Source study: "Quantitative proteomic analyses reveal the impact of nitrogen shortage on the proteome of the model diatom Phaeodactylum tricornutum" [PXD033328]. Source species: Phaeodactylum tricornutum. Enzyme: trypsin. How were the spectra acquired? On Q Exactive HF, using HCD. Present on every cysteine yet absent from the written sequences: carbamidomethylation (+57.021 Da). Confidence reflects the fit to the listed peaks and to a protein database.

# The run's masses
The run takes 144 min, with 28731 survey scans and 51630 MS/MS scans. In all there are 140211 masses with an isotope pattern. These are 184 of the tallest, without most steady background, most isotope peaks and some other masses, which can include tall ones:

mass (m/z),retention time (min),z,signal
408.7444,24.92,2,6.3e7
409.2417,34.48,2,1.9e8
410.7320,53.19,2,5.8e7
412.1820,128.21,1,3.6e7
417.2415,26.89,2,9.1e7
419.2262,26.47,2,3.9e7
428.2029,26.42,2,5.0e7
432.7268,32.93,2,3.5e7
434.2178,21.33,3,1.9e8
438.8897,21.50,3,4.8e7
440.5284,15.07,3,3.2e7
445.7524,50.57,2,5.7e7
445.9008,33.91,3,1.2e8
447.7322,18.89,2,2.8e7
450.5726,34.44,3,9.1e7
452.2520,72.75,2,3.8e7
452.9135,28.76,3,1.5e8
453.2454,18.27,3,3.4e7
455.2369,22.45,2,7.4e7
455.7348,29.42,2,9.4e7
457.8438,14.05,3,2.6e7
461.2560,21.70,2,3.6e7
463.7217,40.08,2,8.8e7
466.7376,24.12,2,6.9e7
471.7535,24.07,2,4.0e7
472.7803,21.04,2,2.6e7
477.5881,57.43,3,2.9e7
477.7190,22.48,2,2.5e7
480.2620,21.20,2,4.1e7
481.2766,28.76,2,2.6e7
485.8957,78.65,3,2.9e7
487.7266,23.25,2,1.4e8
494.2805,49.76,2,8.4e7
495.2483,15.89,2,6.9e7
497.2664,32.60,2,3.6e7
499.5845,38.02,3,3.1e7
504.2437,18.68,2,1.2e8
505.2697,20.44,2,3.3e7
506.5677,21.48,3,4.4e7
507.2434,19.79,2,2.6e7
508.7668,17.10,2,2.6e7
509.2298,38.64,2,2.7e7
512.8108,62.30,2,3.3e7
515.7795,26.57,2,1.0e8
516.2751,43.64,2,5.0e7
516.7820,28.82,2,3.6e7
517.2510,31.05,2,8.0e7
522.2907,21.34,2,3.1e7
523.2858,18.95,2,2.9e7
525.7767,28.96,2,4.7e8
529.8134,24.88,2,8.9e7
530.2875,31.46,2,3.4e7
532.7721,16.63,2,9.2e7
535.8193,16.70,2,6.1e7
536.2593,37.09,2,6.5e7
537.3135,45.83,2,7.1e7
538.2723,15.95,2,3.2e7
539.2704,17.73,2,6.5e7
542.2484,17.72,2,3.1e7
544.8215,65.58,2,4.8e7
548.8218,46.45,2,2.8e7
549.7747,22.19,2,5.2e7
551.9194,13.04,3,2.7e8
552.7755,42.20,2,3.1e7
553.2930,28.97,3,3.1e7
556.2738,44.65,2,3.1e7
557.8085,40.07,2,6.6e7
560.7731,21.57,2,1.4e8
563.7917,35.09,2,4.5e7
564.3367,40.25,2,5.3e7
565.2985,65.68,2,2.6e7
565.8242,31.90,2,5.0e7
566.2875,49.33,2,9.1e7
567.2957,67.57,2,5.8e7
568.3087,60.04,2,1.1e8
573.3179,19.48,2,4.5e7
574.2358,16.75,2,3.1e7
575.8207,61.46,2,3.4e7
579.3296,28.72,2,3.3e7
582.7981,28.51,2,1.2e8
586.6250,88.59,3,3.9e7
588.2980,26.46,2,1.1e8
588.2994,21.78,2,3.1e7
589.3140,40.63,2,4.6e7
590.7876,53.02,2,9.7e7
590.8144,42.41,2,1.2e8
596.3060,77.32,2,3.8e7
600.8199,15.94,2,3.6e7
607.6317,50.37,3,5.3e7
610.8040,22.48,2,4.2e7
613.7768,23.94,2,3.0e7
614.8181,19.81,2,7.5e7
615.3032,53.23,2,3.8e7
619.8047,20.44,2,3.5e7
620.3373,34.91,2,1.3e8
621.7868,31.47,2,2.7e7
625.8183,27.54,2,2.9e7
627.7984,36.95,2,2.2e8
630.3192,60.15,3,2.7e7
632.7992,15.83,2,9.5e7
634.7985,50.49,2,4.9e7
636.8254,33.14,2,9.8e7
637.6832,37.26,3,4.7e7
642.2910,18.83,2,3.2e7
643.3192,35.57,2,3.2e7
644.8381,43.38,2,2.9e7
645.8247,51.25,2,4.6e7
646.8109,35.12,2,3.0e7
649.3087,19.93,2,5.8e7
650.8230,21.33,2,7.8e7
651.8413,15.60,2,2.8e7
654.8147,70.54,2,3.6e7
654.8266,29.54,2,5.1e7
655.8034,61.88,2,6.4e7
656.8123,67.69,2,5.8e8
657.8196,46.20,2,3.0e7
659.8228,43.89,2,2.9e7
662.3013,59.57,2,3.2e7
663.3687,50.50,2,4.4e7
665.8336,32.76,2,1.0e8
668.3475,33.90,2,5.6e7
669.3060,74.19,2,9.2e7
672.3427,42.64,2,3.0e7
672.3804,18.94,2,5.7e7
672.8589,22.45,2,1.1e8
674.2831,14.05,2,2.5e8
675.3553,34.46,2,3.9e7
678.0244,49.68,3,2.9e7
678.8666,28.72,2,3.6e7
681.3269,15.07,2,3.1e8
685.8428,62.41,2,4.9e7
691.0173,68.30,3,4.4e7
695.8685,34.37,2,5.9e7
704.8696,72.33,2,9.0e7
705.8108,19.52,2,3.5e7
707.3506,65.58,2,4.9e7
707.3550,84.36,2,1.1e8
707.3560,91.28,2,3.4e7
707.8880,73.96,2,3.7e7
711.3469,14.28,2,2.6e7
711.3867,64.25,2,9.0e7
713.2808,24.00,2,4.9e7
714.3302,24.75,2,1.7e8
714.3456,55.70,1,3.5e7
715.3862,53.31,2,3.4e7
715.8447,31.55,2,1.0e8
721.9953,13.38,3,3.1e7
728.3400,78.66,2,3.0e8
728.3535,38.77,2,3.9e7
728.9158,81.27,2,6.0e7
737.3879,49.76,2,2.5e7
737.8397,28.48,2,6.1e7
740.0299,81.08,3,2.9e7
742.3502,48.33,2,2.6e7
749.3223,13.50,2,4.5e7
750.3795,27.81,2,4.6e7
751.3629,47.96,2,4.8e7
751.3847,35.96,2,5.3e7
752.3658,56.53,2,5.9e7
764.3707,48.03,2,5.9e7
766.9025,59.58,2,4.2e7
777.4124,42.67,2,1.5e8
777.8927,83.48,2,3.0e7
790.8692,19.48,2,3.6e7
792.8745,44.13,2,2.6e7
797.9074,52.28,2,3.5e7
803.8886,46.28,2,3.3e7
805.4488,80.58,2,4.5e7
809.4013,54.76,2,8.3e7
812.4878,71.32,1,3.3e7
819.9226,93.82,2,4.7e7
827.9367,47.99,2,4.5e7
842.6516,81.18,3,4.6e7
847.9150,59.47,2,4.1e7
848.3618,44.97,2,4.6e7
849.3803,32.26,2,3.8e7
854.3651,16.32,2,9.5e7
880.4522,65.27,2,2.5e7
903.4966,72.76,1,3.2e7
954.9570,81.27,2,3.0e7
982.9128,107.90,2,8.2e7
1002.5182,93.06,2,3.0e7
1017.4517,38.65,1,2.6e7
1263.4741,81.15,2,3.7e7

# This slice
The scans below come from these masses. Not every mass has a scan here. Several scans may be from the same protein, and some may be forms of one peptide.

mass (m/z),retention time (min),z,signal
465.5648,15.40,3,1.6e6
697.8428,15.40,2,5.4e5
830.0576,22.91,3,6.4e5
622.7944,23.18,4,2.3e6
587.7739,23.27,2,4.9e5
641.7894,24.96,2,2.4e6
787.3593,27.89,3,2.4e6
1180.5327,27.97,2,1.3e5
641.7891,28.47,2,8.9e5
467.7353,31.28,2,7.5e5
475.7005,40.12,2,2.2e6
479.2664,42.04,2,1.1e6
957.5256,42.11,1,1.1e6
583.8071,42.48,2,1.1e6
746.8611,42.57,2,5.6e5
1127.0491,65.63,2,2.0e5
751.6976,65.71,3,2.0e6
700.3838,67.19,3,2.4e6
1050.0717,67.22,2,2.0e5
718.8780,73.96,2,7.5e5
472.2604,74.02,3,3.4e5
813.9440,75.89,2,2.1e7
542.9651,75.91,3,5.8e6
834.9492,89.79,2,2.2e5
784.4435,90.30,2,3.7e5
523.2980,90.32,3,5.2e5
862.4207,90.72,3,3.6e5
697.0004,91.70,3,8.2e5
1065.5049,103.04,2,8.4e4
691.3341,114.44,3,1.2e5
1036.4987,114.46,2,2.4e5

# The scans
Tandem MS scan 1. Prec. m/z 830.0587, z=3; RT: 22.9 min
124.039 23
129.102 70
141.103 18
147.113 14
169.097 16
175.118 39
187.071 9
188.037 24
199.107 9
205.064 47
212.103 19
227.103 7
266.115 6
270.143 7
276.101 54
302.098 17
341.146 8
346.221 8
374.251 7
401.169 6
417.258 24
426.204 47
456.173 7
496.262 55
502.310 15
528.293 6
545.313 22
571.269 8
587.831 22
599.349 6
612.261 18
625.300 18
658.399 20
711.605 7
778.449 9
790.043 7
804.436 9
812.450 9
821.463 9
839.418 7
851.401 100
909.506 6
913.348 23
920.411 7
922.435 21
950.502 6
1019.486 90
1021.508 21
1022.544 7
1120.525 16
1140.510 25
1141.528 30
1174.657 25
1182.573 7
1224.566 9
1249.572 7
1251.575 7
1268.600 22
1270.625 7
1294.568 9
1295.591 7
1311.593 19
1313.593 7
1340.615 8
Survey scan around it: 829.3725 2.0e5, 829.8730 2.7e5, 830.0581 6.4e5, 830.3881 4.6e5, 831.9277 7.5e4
Fragment ions: 175.118 y1 +R; 496.262 y4 +PHS; 625.300 y5 +E; 851.401 y7 +PE; 426.204 y7++; 922.435 y8 +A; 1019.486 y9 +P; 1120.525 y10 +T; 1249.572 y11 +E; 839.418 b8; 1140.510 b11 +GED; 270.143 internal TPA; 302.098 internal EDG; 341.146 internal PNE; 456.173 internal PNED; 612.261 internal PNEDGV
Best candidate: KVPNEDGVGEDVETPAPEEPHSR, probability 0.90
Protein: CSD domain-containing protein (PHATRDRAFT_47905, B7G5B5)

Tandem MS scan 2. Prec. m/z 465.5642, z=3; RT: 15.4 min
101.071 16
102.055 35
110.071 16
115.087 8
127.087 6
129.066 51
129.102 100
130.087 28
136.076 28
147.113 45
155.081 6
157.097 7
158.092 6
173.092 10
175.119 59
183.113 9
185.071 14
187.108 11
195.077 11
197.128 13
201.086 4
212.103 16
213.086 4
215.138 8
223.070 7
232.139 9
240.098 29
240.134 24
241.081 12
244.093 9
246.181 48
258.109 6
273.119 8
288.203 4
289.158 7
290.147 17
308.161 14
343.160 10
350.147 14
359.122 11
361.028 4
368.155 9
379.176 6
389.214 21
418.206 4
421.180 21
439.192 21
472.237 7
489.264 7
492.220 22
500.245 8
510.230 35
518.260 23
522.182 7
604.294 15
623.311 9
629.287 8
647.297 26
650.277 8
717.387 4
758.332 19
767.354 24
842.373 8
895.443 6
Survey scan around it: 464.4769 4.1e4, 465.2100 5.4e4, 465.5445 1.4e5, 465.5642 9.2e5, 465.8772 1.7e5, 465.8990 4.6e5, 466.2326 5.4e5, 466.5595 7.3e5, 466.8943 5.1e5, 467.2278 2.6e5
Fragment ions: 147.113 y1 +K; 246.181 y2 +V; 489.264 y4 +QD; 604.294 y5 +D; 767.354 y6 +Y; 895.443 y7 +K; 258.109 b2 +EQ; 129.102 y1-H2O; 130.087 y1-NH3; 472.237 y4-NH3; 240.098 b2-H2O; 241.081 b2-NH3; 102.055 a1; 343.160 internal QDV; 359.122 internal DQD; 522.182 internal YDQD; 101.071 imm Q; 136.076 imm Y
Best candidate: EQIEKYDQDVK, probability 0.99
Protein: ATP synthase subunit alpha, chloroplastic (atpA, A0T0F1)

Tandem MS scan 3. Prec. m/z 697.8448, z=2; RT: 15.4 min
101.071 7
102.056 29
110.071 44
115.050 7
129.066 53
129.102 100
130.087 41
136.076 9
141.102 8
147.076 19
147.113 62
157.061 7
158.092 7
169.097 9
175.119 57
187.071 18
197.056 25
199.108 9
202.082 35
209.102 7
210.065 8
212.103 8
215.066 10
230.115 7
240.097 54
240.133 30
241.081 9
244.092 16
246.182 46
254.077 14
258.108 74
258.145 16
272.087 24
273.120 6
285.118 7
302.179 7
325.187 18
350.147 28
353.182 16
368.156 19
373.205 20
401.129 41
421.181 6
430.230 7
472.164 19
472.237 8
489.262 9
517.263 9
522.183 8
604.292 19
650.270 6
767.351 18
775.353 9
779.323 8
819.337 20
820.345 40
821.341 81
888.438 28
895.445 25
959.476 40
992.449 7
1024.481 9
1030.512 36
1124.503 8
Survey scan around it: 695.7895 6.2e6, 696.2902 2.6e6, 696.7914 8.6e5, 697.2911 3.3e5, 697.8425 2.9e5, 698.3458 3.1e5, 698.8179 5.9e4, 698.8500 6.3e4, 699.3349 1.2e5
The same neutral mass as scan 2, in a different charge state and at about the same time. Recurring here: scan 2's b2, y1, y2, y4, y5, y6 and y7.
Fragment ions: 147.113 y1 +K; 246.182 y2 +V; 489.262 y4 +QD; 604.292 y5 +D; 767.351 y6 +Y; 895.445 y7 +K; 1024.481 y8 +E; 258.108 b2 +EQ; 129.102 y1-H2O; 130.087 y1-NH3; 472.237 y4-NH3; 240.097 b2-H2O; 241.081 b2-NH3; 353.182 b3-H2O; 102.056 a1; 230.115 a2; 522.183 internal YDQD; 101.071 imm Q; 136.076 imm Y
Best candidate: EQIEKYDQDVK, probability 0.99
Protein: ATP synthase subunit alpha, chloroplastic (atpA, A0T0F1)

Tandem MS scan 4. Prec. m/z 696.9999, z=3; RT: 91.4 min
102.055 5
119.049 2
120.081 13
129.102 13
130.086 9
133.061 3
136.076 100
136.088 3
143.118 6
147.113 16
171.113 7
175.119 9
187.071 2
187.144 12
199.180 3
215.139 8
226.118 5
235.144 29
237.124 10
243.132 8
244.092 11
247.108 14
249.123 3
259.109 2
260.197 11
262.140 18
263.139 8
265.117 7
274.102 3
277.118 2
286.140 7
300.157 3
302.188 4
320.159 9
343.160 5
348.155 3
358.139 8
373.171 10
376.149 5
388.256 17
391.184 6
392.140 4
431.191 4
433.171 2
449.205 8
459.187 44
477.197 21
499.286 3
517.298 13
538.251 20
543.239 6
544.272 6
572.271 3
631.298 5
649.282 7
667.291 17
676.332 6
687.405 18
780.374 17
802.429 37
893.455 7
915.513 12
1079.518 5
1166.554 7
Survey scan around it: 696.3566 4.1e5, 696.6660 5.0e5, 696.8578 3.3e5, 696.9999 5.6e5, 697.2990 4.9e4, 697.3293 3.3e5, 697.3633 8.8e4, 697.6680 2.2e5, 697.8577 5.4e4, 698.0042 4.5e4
Fragment ions: 147.113 y1 +K; 262.140 y2 +D; 391.184 y3 +E; 538.251 y4 +F; 667.291 y5 +E; 780.374 y6 +L; 893.455 y7 +L; 1079.518 y9 +GE; 1166.554 y10 +S; 263.139 b2 +VY; 320.159 b3 +G; 676.332 b6 +LDQ; 129.102 y1-H2O; 130.086 y1-NH3; 373.171 y3-H2O; 649.282 y5-H2O; 235.144 a2; 143.118 internal GL-CO; 171.113 internal GL; 187.071 internal GE; 215.139 internal EL-CO; 243.132 internal EL; 244.092 internal DQ; 249.123 internal EF-CO; 259.109 internal EF-H2O; 274.102 internal SGE; 277.118 internal EF; 286.140 internal GLD; 300.157 internal GEL; 343.160 internal DQV; 449.205 internal YGLD; 102.055 imm E; 120.081 imm F; 136.076 imm Y
Best candidate: VYGLDQVM[Oxidation]SGELLEFEDK with an M+1 precursor, probability 0.99
Protein: ATP synthase subunit alpha, chloroplastic (atpA, A0T0F1)

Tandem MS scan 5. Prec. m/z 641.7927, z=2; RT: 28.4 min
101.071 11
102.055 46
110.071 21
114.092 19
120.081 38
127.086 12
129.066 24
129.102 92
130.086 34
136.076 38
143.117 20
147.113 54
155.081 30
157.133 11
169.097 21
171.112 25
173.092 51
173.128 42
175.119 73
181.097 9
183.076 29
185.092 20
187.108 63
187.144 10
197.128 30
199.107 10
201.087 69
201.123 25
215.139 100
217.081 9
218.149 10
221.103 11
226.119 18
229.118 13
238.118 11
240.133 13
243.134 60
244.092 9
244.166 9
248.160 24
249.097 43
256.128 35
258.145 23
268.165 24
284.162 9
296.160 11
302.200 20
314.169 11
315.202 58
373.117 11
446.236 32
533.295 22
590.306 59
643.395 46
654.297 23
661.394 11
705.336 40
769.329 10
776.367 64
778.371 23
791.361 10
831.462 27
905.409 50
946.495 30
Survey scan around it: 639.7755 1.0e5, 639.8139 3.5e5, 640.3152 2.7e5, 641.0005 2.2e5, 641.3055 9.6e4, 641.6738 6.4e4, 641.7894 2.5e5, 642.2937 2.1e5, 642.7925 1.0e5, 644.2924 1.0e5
Fragment ions: 175.119 y1 +R; 654.297 y5; 769.329 y6 +N[Deamidated]; 201.087 b2 +EA; 314.169 b3 +L; 590.306 y5-CH4SO; 776.367 y7-CH4SO; 905.409 y8-CH4SO; 183.076 b2-H2O; 296.160 b3-H2O; 102.055 a1; 173.092 a2; 101.071 imm Q; 120.081 imm F
Best candidate: EALEAN[Deamidated]GFQM[Oxidation]R, probability 0.55
Protein: CSD domain-containing protein (PHATRDRAFT_47905, B7G5B5), if the peptide is right

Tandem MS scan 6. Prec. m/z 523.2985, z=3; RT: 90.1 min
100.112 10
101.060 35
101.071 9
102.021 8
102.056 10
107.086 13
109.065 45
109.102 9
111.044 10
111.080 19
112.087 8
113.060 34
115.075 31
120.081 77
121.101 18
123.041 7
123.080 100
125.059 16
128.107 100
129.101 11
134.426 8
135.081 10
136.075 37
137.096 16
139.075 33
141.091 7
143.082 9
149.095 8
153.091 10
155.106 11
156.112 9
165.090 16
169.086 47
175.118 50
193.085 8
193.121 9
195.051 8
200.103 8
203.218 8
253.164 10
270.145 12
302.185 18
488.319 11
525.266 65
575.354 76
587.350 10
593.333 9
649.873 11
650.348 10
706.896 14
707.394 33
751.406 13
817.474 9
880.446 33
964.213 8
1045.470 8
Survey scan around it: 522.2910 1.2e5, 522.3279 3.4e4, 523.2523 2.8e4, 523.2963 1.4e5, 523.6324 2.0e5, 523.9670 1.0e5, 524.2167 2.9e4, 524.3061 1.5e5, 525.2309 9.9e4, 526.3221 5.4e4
Fragment ions: 175.118 y1 +R; 488.319 y4 +SII; 575.354 y5 +S; 817.474 y7 +EI; 593.333 y10++ +RPD; 649.873 y11++ +I; 706.896 y12++ +N; 270.145 b2 +[Acetyl]-IN; 751.406 b6; 880.446 b7 +E; 128.107 a1; 102.056 imm E; 112.087 imm R-NH3
Best candidate: [Acetyl]-INIRPDEISSIIR, probability 0.99
Protein: ATP synthase subunit alpha, chloroplastic (atpA, A0T0F1)

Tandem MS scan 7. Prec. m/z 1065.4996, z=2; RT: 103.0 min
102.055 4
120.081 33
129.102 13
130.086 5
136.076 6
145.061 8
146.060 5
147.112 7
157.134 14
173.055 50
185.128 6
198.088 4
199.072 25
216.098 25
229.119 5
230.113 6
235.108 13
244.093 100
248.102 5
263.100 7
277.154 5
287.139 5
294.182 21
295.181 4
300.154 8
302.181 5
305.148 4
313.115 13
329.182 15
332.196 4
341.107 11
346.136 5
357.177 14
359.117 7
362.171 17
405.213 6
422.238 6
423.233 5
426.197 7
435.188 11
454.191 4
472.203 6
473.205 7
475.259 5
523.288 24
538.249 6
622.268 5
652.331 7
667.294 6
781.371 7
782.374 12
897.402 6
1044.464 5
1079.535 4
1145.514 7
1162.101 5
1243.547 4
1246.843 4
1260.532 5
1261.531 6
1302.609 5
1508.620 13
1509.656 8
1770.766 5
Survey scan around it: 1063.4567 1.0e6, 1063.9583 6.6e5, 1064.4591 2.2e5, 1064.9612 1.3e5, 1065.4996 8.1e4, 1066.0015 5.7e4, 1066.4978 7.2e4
Fragment ions: 147.112 y1 +K; 538.249 y4 +FED; 667.294 y5 +E; 1079.535 y9; 305.148 b2 +[Acetyl]-VY; 362.171 b3 +G; 475.259 b4 +L; 129.102 y1-H2O; 130.086 y1-NH3; 287.139 b2-H2O; 277.154 a2; 102.055 imm E; 120.081 imm F; 136.076 imm Y
Best candidate: [Acetyl]-VYGLDQVM[Oxidation]SGELLEFEDK, probability 0.40
Protein: ATP synthase subunit alpha, chloroplastic (atpA, A0T0F1), if the peptide is right

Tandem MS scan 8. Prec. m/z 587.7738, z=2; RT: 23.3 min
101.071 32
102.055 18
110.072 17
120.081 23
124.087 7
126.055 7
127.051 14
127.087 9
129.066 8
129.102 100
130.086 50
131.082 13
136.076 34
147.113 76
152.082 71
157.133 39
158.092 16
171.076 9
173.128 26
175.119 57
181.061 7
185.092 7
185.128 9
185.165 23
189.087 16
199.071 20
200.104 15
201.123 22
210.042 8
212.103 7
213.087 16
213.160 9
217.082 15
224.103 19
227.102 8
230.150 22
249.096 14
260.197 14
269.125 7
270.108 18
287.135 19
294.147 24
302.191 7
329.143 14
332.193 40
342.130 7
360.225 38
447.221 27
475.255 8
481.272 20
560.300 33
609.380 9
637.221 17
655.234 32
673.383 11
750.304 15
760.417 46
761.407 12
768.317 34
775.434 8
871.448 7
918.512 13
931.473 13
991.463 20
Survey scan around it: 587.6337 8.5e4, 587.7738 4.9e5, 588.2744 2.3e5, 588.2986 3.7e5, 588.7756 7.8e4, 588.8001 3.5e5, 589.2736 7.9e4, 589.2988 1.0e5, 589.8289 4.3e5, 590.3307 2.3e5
Fragment ions: 147.113 y1 +K; 294.147 y2 +M[Oxidation]; 655.234 b6; 768.317 b7 +L; 129.102 y1-H2O; 130.086 y1-NH3; 230.150 y2-CH4SO; 931.473 y9-CH4SO; 249.096 b2-H2O; 637.221 b6-H2O; 750.304 b7-H2O; 152.082 a1; 110.072 imm H
Best candidate: [Acetyl]-HSDTGDLLM[Oxidation]K, probability 0.40
Protein: CSD domain-containing protein (PHATRDRAFT_47905, B7G5B5), if the peptide is right

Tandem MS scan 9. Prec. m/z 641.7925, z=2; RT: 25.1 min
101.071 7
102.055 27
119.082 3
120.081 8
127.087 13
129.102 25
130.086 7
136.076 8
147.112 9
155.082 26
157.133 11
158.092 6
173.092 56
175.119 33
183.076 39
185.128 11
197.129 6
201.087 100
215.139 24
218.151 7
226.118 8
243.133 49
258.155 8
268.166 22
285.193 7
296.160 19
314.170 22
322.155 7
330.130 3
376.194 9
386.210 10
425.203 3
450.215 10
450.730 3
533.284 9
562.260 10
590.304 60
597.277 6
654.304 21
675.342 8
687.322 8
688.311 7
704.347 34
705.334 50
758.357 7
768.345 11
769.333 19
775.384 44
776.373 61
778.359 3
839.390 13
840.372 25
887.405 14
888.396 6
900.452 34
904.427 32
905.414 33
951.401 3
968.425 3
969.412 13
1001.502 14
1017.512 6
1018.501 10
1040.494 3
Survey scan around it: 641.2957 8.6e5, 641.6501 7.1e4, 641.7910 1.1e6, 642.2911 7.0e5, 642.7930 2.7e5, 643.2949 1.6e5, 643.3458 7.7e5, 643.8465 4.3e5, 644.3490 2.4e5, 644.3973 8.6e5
Fragment ions: 175.119 y1 +R; 322.155 y2 +M[Oxidation]; 450.215 y3 +Q; 597.277 y4 +F; 654.304 y5 +G; 769.333 y6 +N[Deamidated]; 840.372 y7 +A; 969.412 y8 +E; 201.087 b2 +EA; 314.170 b3 +L; 158.092 y1-NH3; 258.155 y2-CH4SO; 533.284 y4-CH4SO; 590.304 y5-CH4SO; 705.334 y6-CH4SO; 776.373 y7-CH4SO; 905.414 y8-CH4SO; 951.401 y8-H2O; 1018.501 y9-CH4SO; 183.076 b2-H2O; 296.160 b3-H2O; 425.203 b4-H2O; 102.055 a1; 173.092 a2; 101.071 imm Q; 120.081 imm F
Best candidate: EALEAN[Deamidated]GFQM[Oxidation]R, probability 0.98
Protein: CSD domain-containing protein (PHATRDRAFT_47905, B7G5B5)

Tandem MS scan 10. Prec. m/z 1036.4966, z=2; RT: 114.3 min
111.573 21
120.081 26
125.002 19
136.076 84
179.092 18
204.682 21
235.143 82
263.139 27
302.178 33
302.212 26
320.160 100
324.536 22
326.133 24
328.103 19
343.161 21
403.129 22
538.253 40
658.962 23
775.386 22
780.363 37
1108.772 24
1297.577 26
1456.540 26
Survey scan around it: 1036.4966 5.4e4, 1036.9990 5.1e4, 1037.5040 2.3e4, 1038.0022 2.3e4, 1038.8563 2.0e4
Fragment ions: 538.253 y4; 780.363 y6 +LE; 1297.577 y11; 263.139 b2 +VY; 320.160 b3 +G; 775.386 b7; 235.143 a2; 343.161 internal DQV; 120.081 imm F; 136.076 imm Y
Best candidate: VYGLDQVMSGELLEFEDK, probability 0.90
Protein: ATP synthase subunit alpha, chloroplastic (atpA, A0T0F1)

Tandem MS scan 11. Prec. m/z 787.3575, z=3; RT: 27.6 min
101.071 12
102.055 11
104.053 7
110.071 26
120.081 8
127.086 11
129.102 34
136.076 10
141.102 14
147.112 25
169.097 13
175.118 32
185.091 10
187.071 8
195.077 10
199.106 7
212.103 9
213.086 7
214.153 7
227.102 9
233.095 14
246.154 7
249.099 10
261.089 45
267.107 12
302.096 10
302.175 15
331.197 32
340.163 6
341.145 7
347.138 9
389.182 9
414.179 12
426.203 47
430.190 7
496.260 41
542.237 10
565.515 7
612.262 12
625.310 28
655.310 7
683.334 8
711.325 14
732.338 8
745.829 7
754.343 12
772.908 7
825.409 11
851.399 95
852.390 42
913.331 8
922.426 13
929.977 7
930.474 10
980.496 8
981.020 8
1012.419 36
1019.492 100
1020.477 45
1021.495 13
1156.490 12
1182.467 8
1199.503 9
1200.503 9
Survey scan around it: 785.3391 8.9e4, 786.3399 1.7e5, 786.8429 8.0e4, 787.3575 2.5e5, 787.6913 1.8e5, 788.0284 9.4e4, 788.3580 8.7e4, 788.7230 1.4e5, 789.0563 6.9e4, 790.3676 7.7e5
Compared with scan 1, this peptide measures about 128.10 Da lighter. Shared peaks include scan 1's y1, y4, y5, y7, y7++, y8 and y9. Moved by the same mass: that scan's b8 to 711.325 (b7 here), b11 to 1012.419 (b10 here).
Fragment ions: 175.118 y1 +R; 496.260 y4 +PHS; 625.310 y5 +E; 754.343 y6 +E; 851.399 y7 +P; 426.203 y7++; 922.426 y8 +A; 1019.492 y9 +P; 732.338 y13++; 612.262 b6; 711.325 b7 +V; 1012.419 b10 +GED; 683.334 a7; 141.102 internal PA-CO; 169.097 internal PA; 187.071 internal GE; 199.106 internal TP; 212.103 internal PN; 227.102 internal PE; 302.096 internal EDG; 341.145 internal PNE; 102.055 imm E; 110.071 imm H
Best candidate: VPNEDGVGEDVETPAPEEPHSR, probability 0.99
Protein: CSD domain-containing protein (PHATRDRAFT_47905, B7G5B5)

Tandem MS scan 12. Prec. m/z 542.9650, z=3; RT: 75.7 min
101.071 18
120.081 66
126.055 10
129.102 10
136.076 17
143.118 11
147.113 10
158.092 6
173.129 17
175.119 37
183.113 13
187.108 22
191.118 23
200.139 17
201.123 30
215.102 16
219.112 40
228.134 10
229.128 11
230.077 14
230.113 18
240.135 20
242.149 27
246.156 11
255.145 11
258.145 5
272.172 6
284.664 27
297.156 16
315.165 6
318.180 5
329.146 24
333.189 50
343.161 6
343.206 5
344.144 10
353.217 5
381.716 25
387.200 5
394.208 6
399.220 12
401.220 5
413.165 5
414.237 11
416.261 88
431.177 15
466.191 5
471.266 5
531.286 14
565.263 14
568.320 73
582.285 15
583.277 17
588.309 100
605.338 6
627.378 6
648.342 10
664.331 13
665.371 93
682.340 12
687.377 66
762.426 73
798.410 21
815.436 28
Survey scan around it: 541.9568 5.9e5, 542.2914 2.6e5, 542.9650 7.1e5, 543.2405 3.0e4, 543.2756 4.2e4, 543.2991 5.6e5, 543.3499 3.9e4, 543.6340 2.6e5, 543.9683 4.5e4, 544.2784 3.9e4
Fragment ions: 175.119 y1 +R; 246.156 y2 +A; 416.261 y4 +GI; 531.286 y5 +D; 588.309 y6 +G; 687.377 y7 +V; 815.436 y8 +Q; 215.102 b2 +VD; 329.146 b3 +N; 158.092 y1-NH3; 229.128 y2-NH3; 798.410 y8-NH3; 399.220 y8-H2O++; 582.285 b6-H2O; 583.277 b6-NH3; 682.340 b7-NH3; 187.108 a2; 230.077 internal GDG; 240.135 internal GTV-H2O; 242.149 internal GIA; 258.145 internal GTV; 343.161 internal DNI; 101.071 imm Q
Best candidate: VDNIGTVLQVGDGIAR, probability 0.99
Protein: ATP synthase subunit alpha, chloroplastic (atpA, A0T0F1)
Further peaks fit a co-eluting peptide: FAVSLDDLPPPQAPR [z=3] - 219.112 b2; 272.172 y2; 318.180 b3; 343.206 y3; 471.266 y4; 568.320 y5; 665.371 y6; 762.426 y7

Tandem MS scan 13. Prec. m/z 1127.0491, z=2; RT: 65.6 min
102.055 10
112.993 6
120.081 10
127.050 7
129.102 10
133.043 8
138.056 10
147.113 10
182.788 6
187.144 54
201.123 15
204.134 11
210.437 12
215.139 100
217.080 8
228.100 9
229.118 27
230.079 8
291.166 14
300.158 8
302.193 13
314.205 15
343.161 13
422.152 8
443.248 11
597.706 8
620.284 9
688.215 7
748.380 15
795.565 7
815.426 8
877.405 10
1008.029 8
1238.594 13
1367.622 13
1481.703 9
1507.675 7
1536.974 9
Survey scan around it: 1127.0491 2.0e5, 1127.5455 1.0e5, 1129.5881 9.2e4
Fragment ions: 147.113 y1 +K; 204.134 y2 +G; 291.166 y3 +S; 620.284 y6 +EAE; 748.380 y7 +K; 1238.594 y11; 1367.622 y12 +E; 215.139 b2 +TL; 314.205 b3 +V; 443.248 b4 +E; 129.102 y1-H2O; 187.144 a2; 201.123 internal VE-CO; 217.080 internal SE; 229.118 internal VE; 343.161 internal VEN; 102.055 imm E; 120.081 imm F
Best candidate: TLVENSEIEFDVEKEAESGK, probability 0.90
Protein: CSD domain-containing protein (PHATRDRAFT_47905, B7G5B5)

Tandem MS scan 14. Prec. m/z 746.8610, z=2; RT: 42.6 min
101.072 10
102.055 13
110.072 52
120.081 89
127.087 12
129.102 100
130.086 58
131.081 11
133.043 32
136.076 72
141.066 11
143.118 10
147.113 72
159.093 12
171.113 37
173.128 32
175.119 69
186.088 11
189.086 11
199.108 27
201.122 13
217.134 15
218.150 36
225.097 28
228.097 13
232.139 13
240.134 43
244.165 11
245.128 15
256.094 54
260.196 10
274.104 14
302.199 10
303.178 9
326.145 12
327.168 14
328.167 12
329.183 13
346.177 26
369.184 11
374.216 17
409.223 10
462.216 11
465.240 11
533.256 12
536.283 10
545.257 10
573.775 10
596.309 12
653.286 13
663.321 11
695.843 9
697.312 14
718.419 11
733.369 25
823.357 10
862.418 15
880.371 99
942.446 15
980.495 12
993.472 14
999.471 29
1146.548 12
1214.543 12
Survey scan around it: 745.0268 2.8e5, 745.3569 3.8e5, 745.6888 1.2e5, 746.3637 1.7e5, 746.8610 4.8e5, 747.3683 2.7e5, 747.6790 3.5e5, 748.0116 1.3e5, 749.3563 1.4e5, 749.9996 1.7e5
Fragment ions: 147.113 y1 +K; 218.150 y2 +A; 462.216 y4 +DE; 533.256 y5 +A; 733.369 y7 +SI; 862.418 y8 +E; 999.471 y9 +H; 1146.548 y10 +F; 573.775 y10++; 695.843 y12++ +PF; 199.108 b2 +TP; 346.177 b3 +F; 129.102 y1-H2O; 130.086 y1-NH3; 201.122 y2-NH3; 329.183 y3-H2O; 328.167 b3-H2O; 171.113 a2; 102.055 imm E; 110.072 imm H; 120.081 imm F
Best candidate: TPFFHESIADEAK with an M+1 precursor, probability 0.99
Protein: CSD domain-containing protein (PHATRDRAFT_47905, B7G5B5)

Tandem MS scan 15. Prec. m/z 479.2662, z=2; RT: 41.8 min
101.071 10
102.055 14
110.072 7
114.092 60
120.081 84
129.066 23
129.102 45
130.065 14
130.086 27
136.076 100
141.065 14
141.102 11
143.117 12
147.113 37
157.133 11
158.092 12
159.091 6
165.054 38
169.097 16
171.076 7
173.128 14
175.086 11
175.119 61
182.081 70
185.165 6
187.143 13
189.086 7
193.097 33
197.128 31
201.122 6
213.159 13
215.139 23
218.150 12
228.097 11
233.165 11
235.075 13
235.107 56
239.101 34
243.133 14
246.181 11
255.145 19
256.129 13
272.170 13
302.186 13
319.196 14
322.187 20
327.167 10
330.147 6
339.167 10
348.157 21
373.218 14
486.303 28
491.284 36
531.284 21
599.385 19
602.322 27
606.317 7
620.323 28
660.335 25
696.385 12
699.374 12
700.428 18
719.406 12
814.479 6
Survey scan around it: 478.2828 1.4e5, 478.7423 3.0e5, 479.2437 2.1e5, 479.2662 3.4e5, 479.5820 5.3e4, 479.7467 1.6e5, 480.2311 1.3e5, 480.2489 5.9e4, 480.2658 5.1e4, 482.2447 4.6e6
Fragment ions: 147.113 y1 +K; 246.181 y2 +V; 491.284 y5 +GST; 620.323 y6 +E; 129.102 y1-H2O; 130.086 y1-NH3; 602.322 y6-H2O; 197.128 a2; 101.071 imm Q; 102.055 imm E
Best candidate: [Gln->pyro-Glu]-QILEGSTVK, probability 0.90
Protein: ATP synthase subunit alpha, chloroplastic (atpA, A0T0F1)

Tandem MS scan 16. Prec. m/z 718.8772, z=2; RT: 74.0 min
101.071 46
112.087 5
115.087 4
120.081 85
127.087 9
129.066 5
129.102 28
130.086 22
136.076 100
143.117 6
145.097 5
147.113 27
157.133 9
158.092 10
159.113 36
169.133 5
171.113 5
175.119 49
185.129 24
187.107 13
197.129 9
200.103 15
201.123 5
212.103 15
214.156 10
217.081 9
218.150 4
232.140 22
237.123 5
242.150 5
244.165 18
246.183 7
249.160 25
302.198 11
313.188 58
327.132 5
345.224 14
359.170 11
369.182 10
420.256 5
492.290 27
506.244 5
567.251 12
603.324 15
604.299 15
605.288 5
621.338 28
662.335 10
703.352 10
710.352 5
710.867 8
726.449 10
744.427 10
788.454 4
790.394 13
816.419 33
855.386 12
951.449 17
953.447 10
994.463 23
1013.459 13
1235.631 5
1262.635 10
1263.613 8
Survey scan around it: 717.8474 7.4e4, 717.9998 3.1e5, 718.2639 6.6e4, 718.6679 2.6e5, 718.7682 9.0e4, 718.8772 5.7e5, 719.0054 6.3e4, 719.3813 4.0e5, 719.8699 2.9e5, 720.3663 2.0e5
Fragment ions: 175.119 y1 +R; 232.140 y2 +G; 345.224 y3 +L; 492.290 y4 +F; 621.338 y5 +E; 506.244 y9++; 662.335 y12++ +AQI; 185.129 b2 +IA; 313.188 b3 +Q; 816.419 b8; 1262.635 b12; 158.092 y1-NH3; 603.324 y5-H2O; 604.299 y5-NH3; 994.463 y9-NH3; 157.133 a2; 710.352 p-NH3++; 143.117 internal LG-CO; 169.133 internal PV-CO; 171.113 internal LG; 197.129 internal PV; 200.103 internal AQ; 214.156 internal QI-CO; 242.150 internal QI; 101.071 imm Q; 112.087 imm R-NH3; 120.081 imm F
Best candidate: IAQIPVGDEFLGR with a sodium ion in place of a proton (+21.982 Da) (unlocalised), probability 0.90
Protein: ATP synthase subunit alpha, chloroplastic (atpA, A0T0F1)

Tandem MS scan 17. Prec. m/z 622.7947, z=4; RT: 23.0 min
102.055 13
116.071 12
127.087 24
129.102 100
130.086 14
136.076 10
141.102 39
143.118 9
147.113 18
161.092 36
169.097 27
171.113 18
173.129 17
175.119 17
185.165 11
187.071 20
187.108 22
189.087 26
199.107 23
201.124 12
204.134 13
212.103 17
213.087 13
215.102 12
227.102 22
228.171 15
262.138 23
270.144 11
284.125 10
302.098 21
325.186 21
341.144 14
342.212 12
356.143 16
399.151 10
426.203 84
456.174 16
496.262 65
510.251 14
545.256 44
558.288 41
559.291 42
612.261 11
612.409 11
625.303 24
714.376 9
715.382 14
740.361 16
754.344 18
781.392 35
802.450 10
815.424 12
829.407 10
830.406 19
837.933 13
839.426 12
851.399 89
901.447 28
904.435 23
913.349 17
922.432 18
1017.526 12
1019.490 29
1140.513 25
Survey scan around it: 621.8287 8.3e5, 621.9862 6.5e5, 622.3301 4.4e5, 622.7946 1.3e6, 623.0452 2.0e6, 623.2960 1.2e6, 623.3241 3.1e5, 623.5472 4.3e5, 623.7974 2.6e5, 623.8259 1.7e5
Same neutral mass as scan 1, at another charge and at about the same time. Shared peaks include that scan's b11, y1, y4, y5, y7, y7++, y8 and y9.
Fragment ions: 175.119 y1 +R; 496.262 y4 +PHS; 625.303 y5 +E; 754.344 y6 +E; 851.399 y7 +P; 426.203 y7++; 922.432 y8 +A; 1019.490 y9 +P; 510.251 y9++; 228.171 b2 +KV; 740.361 b7; 839.426 b8 +V; 1140.513 b11 +GED; 270.144 internal TPA; 302.098 internal EDG; 341.144 internal PNE; 356.143 internal PEE; 456.174 internal PNED; 612.261 internal PNEDGV; 102.055 imm E
Best candidate: KVPNEDGVGEDVETPAPEEPHSR, probability 0.98
Protein: CSD domain-containing protein (PHATRDRAFT_47905, B7G5B5)

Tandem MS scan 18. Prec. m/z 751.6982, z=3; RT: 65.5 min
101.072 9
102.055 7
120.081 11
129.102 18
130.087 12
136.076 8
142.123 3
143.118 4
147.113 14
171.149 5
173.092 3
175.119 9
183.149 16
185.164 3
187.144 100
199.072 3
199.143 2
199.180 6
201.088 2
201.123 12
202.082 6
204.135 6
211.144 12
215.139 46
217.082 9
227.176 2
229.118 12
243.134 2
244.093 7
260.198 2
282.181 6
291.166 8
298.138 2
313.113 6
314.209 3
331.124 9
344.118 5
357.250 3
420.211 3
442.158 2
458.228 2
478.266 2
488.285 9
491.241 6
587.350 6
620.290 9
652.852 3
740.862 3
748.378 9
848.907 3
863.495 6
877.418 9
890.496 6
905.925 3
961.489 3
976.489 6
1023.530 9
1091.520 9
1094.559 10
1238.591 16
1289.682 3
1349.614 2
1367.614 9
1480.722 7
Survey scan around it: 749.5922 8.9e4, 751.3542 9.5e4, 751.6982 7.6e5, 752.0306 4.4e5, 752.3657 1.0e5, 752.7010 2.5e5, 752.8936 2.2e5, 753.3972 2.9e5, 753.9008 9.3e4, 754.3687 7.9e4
The same neutral mass as scan 13, in a different charge state and at about the same time. The peaks in common include that scan's b3, y1, y2, y3, y6, y7, y11 and y12.
Fragment ions: 147.113 y1 +K; 204.135 y2 +G; 291.166 y3 +S; 420.211 y4 +E; 491.241 y5 +A; 620.290 y6 +E; 748.378 y7 +K; 877.418 y8 +E; 976.489 y9 +V; 1091.520 y10 +D; 1238.591 y11 +F; 1367.614 y12 +E; 1480.722 y13 +I; 740.862 y13++; 848.907 y15++ +SE; 905.925 y16++ +N; 215.139 b2 +TL; 314.209 b3 +V; 129.102 y1-H2O; 130.087 y1-NH3; 1349.614 y12-H2O; 187.144 a2; 173.092 internal EA-CO; 199.072 internal SE-H2O; 201.088 internal EA; 201.123 internal VE-CO; 202.082 internal NS; 217.082 internal SE; 229.118 internal VE; 243.134 internal EI; 244.093 internal EN; 313.113 internal ENS-H2O; 331.124 internal ENS; 458.228 internal EKEA; 102.055 imm E; 120.081 imm F
Best candidate: TLVENSEIEFDVEKEAESGK, probability 0.99
Protein: CSD domain-containing protein (PHATRDRAFT_47905, B7G5B5)

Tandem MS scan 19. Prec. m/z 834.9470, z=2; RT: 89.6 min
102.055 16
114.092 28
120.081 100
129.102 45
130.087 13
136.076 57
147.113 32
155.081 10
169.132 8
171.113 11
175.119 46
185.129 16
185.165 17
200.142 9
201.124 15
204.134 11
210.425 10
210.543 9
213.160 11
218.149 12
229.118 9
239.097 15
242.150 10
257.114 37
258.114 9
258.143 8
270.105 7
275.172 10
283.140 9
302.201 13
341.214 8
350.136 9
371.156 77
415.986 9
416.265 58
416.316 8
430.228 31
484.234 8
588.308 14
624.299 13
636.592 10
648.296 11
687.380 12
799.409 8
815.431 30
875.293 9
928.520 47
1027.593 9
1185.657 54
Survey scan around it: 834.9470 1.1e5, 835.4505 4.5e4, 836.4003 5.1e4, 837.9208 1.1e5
Against scan 12, the neutral mass is about 42.01 Da heavier. The peaks in common include scan 12's y1, y4, y6, y7 and y8. Shifted by that mass: that scan's b2 to 257.114, b3 to 371.156.
Fragment ions: 175.119 y1 +R; 416.265 y4 +GIA; 588.308 y6 +GD; 687.380 y7 +V; 815.431 y8 +Q; 928.520 y9 +L; 1027.593 y10 +V; 1185.657 y12 +GT; 257.114 b2 +[Acetyl]-VD; 371.156 b3 +N; 484.234 b4 +I; 624.299 b6-H2O; 114.092 a1; 229.118 a2; 171.113 internal IG; 185.129 internal IA; 185.165 internal VL-CO; 201.124 internal TV; 213.160 internal VL; 242.150 internal LQ; 258.143 internal GTV
Best candidate: [Acetyl]-VDNIGTVLQVGDGIAR, probability 0.85
Protein: ATP synthase subunit alpha, chloroplastic (atpA, A0T0F1)

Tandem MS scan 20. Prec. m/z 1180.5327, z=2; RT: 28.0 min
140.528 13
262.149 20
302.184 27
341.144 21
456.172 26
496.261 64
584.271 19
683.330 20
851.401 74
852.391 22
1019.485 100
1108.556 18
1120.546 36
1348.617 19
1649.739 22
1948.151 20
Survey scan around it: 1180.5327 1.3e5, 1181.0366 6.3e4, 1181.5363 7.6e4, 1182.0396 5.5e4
Same neutral mass as scan 11, at another charge and at about the same time. Recurring here: scan 11's y4, y7 and y9.
Fragment ions: 262.149 y2 +SR; 496.261 y4 +PH; 851.401 y7 +PEE; 1019.485 y9 +PA; 1120.546 y10 +T; 1649.739 y15; 341.144 internal PNE; 456.172 internal PNED
Best candidate: VPNEDGVGEDVETPAPEEPHSR, probability 0.90
Protein: CSD domain-containing protein (PHATRDRAFT_47905, B7G5B5)

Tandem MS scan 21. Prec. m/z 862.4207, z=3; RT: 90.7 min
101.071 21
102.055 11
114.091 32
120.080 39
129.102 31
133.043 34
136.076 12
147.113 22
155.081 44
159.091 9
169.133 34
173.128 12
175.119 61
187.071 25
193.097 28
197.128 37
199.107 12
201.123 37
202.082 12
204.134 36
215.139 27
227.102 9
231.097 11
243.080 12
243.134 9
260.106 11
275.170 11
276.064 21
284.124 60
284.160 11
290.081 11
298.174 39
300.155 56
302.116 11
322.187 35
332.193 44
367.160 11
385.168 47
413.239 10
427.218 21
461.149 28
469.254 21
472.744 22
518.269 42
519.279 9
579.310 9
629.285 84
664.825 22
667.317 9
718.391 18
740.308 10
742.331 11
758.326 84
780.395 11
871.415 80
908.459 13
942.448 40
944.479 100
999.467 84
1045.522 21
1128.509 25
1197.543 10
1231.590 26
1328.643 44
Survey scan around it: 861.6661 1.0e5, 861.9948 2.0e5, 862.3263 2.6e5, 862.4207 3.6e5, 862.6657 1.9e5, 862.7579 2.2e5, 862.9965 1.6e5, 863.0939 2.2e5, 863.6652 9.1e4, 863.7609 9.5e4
Fragment ions: 147.113 y1 +K; 204.134 y2 +G; 275.170 y3 +A; 332.193 y4 +G; 518.269 y5 +W; 718.391 y7 +SL; 944.479 y9 +PE; 472.744 y9++; 1045.522 y10 +T; 1231.590 y12 +GE; 1328.643 y13 +P; 664.825 y13++; 201.123 b2 +LS; 129.102 y1-H2O; 173.128 a2; 284.124 internal PGE; 284.160 internal VSP; 298.174 internal PVT; 385.168 internal TPGE; 427.218 internal PESL; 461.149 internal TEDD; 102.055 imm E; 159.091 imm W
Best candidate: LSLTEDDVSPVTPGETPESLWGAGK, probability 0.90
Protein: CSD domain-containing protein (PHATRDRAFT_47905, B7G5B5)

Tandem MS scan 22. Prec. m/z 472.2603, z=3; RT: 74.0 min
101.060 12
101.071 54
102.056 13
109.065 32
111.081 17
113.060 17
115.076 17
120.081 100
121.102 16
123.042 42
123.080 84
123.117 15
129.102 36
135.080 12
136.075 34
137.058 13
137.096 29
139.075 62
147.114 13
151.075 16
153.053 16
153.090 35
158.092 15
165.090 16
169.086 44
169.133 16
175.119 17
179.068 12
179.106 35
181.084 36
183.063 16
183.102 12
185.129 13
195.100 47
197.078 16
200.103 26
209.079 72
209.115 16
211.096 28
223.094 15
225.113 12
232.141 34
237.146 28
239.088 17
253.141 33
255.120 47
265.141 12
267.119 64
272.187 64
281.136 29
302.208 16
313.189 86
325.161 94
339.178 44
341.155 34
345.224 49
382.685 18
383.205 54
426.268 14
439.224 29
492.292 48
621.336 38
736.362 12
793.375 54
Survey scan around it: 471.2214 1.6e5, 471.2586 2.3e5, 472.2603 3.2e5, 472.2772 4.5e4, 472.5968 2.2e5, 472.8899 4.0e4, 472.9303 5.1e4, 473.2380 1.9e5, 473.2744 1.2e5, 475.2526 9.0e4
Relative to scan 16, this peptide measures about 21.98 Da lighter. Shared peaks include scan 16's b2, b3, y1, y2, y3, y4 and y5.
Fragment ions: 175.119 y1 +R; 232.141 y2 +G; 345.224 y3 +L; 492.292 y4 +F; 621.336 y5 +E; 736.362 y6 +D; 793.375 y7 +G; 185.129 b2 +IA; 313.189 b3 +Q; 426.268 b4 +I; 158.092 y1-NH3; 101.071 imm Q; 102.056 imm E; 120.081 imm F
Best candidate: IAQIPVGDEFLGR, probability 0.99
Protein: ATP synthase subunit alpha, chloroplastic (atpA, A0T0F1)

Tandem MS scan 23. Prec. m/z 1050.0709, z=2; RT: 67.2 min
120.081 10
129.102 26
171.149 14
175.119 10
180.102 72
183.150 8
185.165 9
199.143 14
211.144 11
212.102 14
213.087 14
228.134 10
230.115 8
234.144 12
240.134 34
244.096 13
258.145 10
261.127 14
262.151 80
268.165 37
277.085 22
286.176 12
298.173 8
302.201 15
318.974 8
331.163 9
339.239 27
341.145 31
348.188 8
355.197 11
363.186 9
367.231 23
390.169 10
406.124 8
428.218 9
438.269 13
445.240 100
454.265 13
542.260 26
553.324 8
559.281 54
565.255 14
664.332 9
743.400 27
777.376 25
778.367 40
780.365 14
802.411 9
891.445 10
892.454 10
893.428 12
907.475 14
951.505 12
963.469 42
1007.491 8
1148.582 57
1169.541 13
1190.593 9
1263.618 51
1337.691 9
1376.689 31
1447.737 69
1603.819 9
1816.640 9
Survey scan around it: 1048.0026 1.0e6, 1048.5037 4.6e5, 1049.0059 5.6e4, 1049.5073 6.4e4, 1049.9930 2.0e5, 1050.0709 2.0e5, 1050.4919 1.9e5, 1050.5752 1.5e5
Fragment ions: 175.119 y1 +R; 262.151 y2 +S; 565.255 y5 +TSD; 664.332 y6 +V; 963.469 y9 +GEI; 1148.582 y11 +GK; 1263.618 y12 +D; 1376.689 y13 +I; 1447.737 y14 +A; 1603.819 y16 +GV; 802.411 y16++; 907.475 y18++ +PL; 199.143 b2 +VV; 286.176 b3 +S; 553.324 b6 +PLG; 268.165 b3-H2O; 171.149 a2; 228.134 internal GVA; 298.173 internal SPL; 355.197 internal SPLG; 367.231 internal PLGV; 438.269 internal PLGVA
Best candidate: VVSPLGVAIDGKGEIVTSDSR, probability 0.99
Protein: ATP synthase subunit alpha, chloroplastic (atpA, A0T0F1)

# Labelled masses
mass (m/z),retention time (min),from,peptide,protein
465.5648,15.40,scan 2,EQIEKYDQDVK,atpA
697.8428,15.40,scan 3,EQIEKYDQDVK,atpA
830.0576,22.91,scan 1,KVPNEDGVGEDVETPAPEEPHSR,CSD domain-containing protein (B7G5B5)
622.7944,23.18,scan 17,KVPNEDGVGEDVETPAPEEPHSR,CSD domain-containing protein (B7G5B5)
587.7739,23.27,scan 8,[Acetyl]-HSDTGDLLM[Oxidation]K (only a guess),"CSD domain-containing protein (B7G5B5), if the peptide is right"
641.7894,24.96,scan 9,EALEAN[Deamidated]GFQM[Oxidation]R,CSD domain-containing protein (B7G5B5)
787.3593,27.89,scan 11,VPNEDGVGEDVETPAPEEPHSR,CSD domain-containing protein (B7G5B5)
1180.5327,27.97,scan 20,VPNEDGVGEDVETPAPEEPHSR,CSD domain-containing protein (B7G5B5)
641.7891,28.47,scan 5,EALEAN[Deamidated]GFQM[Oxidation]R (uncertain),"CSD domain-containing protein (B7G5B5), if the peptide is right"
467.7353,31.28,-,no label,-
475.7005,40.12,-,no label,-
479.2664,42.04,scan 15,[Gln->pyro-Glu]-QILEGSTVK,atpA
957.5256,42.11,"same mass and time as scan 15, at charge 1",[Gln->pyro-Glu]-QILEGSTVK,atpA
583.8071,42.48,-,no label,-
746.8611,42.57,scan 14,TPFFHESIADEAK with an M+1 precursor,CSD domain-containing protein (B7G5B5)
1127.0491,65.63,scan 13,TLVENSEIEFDVEKEAESGK,CSD domain-containing protein (B7G5B5)
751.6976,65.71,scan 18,TLVENSEIEFDVEKEAESGK,CSD domain-containing protein (B7G5B5)
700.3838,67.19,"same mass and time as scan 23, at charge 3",VVSPLGVAIDGKGEIVTSDSR,atpA
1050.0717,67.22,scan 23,VVSPLGVAIDGKGEIVTSDSR,atpA
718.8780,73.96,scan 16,IAQIPVGDEFLGR + a sodium ion in place of a proton (+21.982 Da) (site open),atpA
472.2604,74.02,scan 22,IAQIPVGDEFLGR,atpA
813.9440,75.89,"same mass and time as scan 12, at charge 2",VDNIGTVLQVGDGIAR,atpA
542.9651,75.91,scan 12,VDNIGTVLQVGDGIAR,atpA
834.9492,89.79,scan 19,[Acetyl]-VDNIGTVLQVGDGIAR,atpA
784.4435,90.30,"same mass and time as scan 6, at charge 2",[Acetyl]-INIRPDEISSIIR,atpA
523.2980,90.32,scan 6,[Acetyl]-INIRPDEISSIIR,atpA
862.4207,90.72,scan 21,LSLTEDDVSPVTPGETPESLWGAGK,CSD domain-containing protein (B7G5B5)
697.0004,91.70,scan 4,VYGLDQVM[Oxidation]SGELLEFEDK with an M+1 precursor,atpA
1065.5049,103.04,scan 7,[Acetyl]-VYGLDQVM[Oxidation]SGELLEFEDK (only a guess),"atpA, if the peptide is right"
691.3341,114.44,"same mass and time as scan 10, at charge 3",VYGLDQVMSGELLEFEDK,atpA
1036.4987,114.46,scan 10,VYGLDQVMSGELLEFEDK,atpA

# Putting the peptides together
- Scans 1, 9, 11, 13, 14, 17, 18, 20 and 21: 6 peptides of CSD domain-containing protein (PHATRDRAFT_47905, B7G5B5). These scans cover residues 48-67, 91-113, 131-143, 225-249 and 254-264 of its 286 residues. Scans 5 and 8 may belong here too.
- Scans 2, 3, 4, 6, 10, 12, 15, 16, 19, 22 and 23: 7 peptides of ATP synthase subunit alpha, chloroplastic (atpA, A0T0F1). These scans cover residues 2-59, 82-90 and 95-128 of its 505 residues. Scan 7 may belong here too.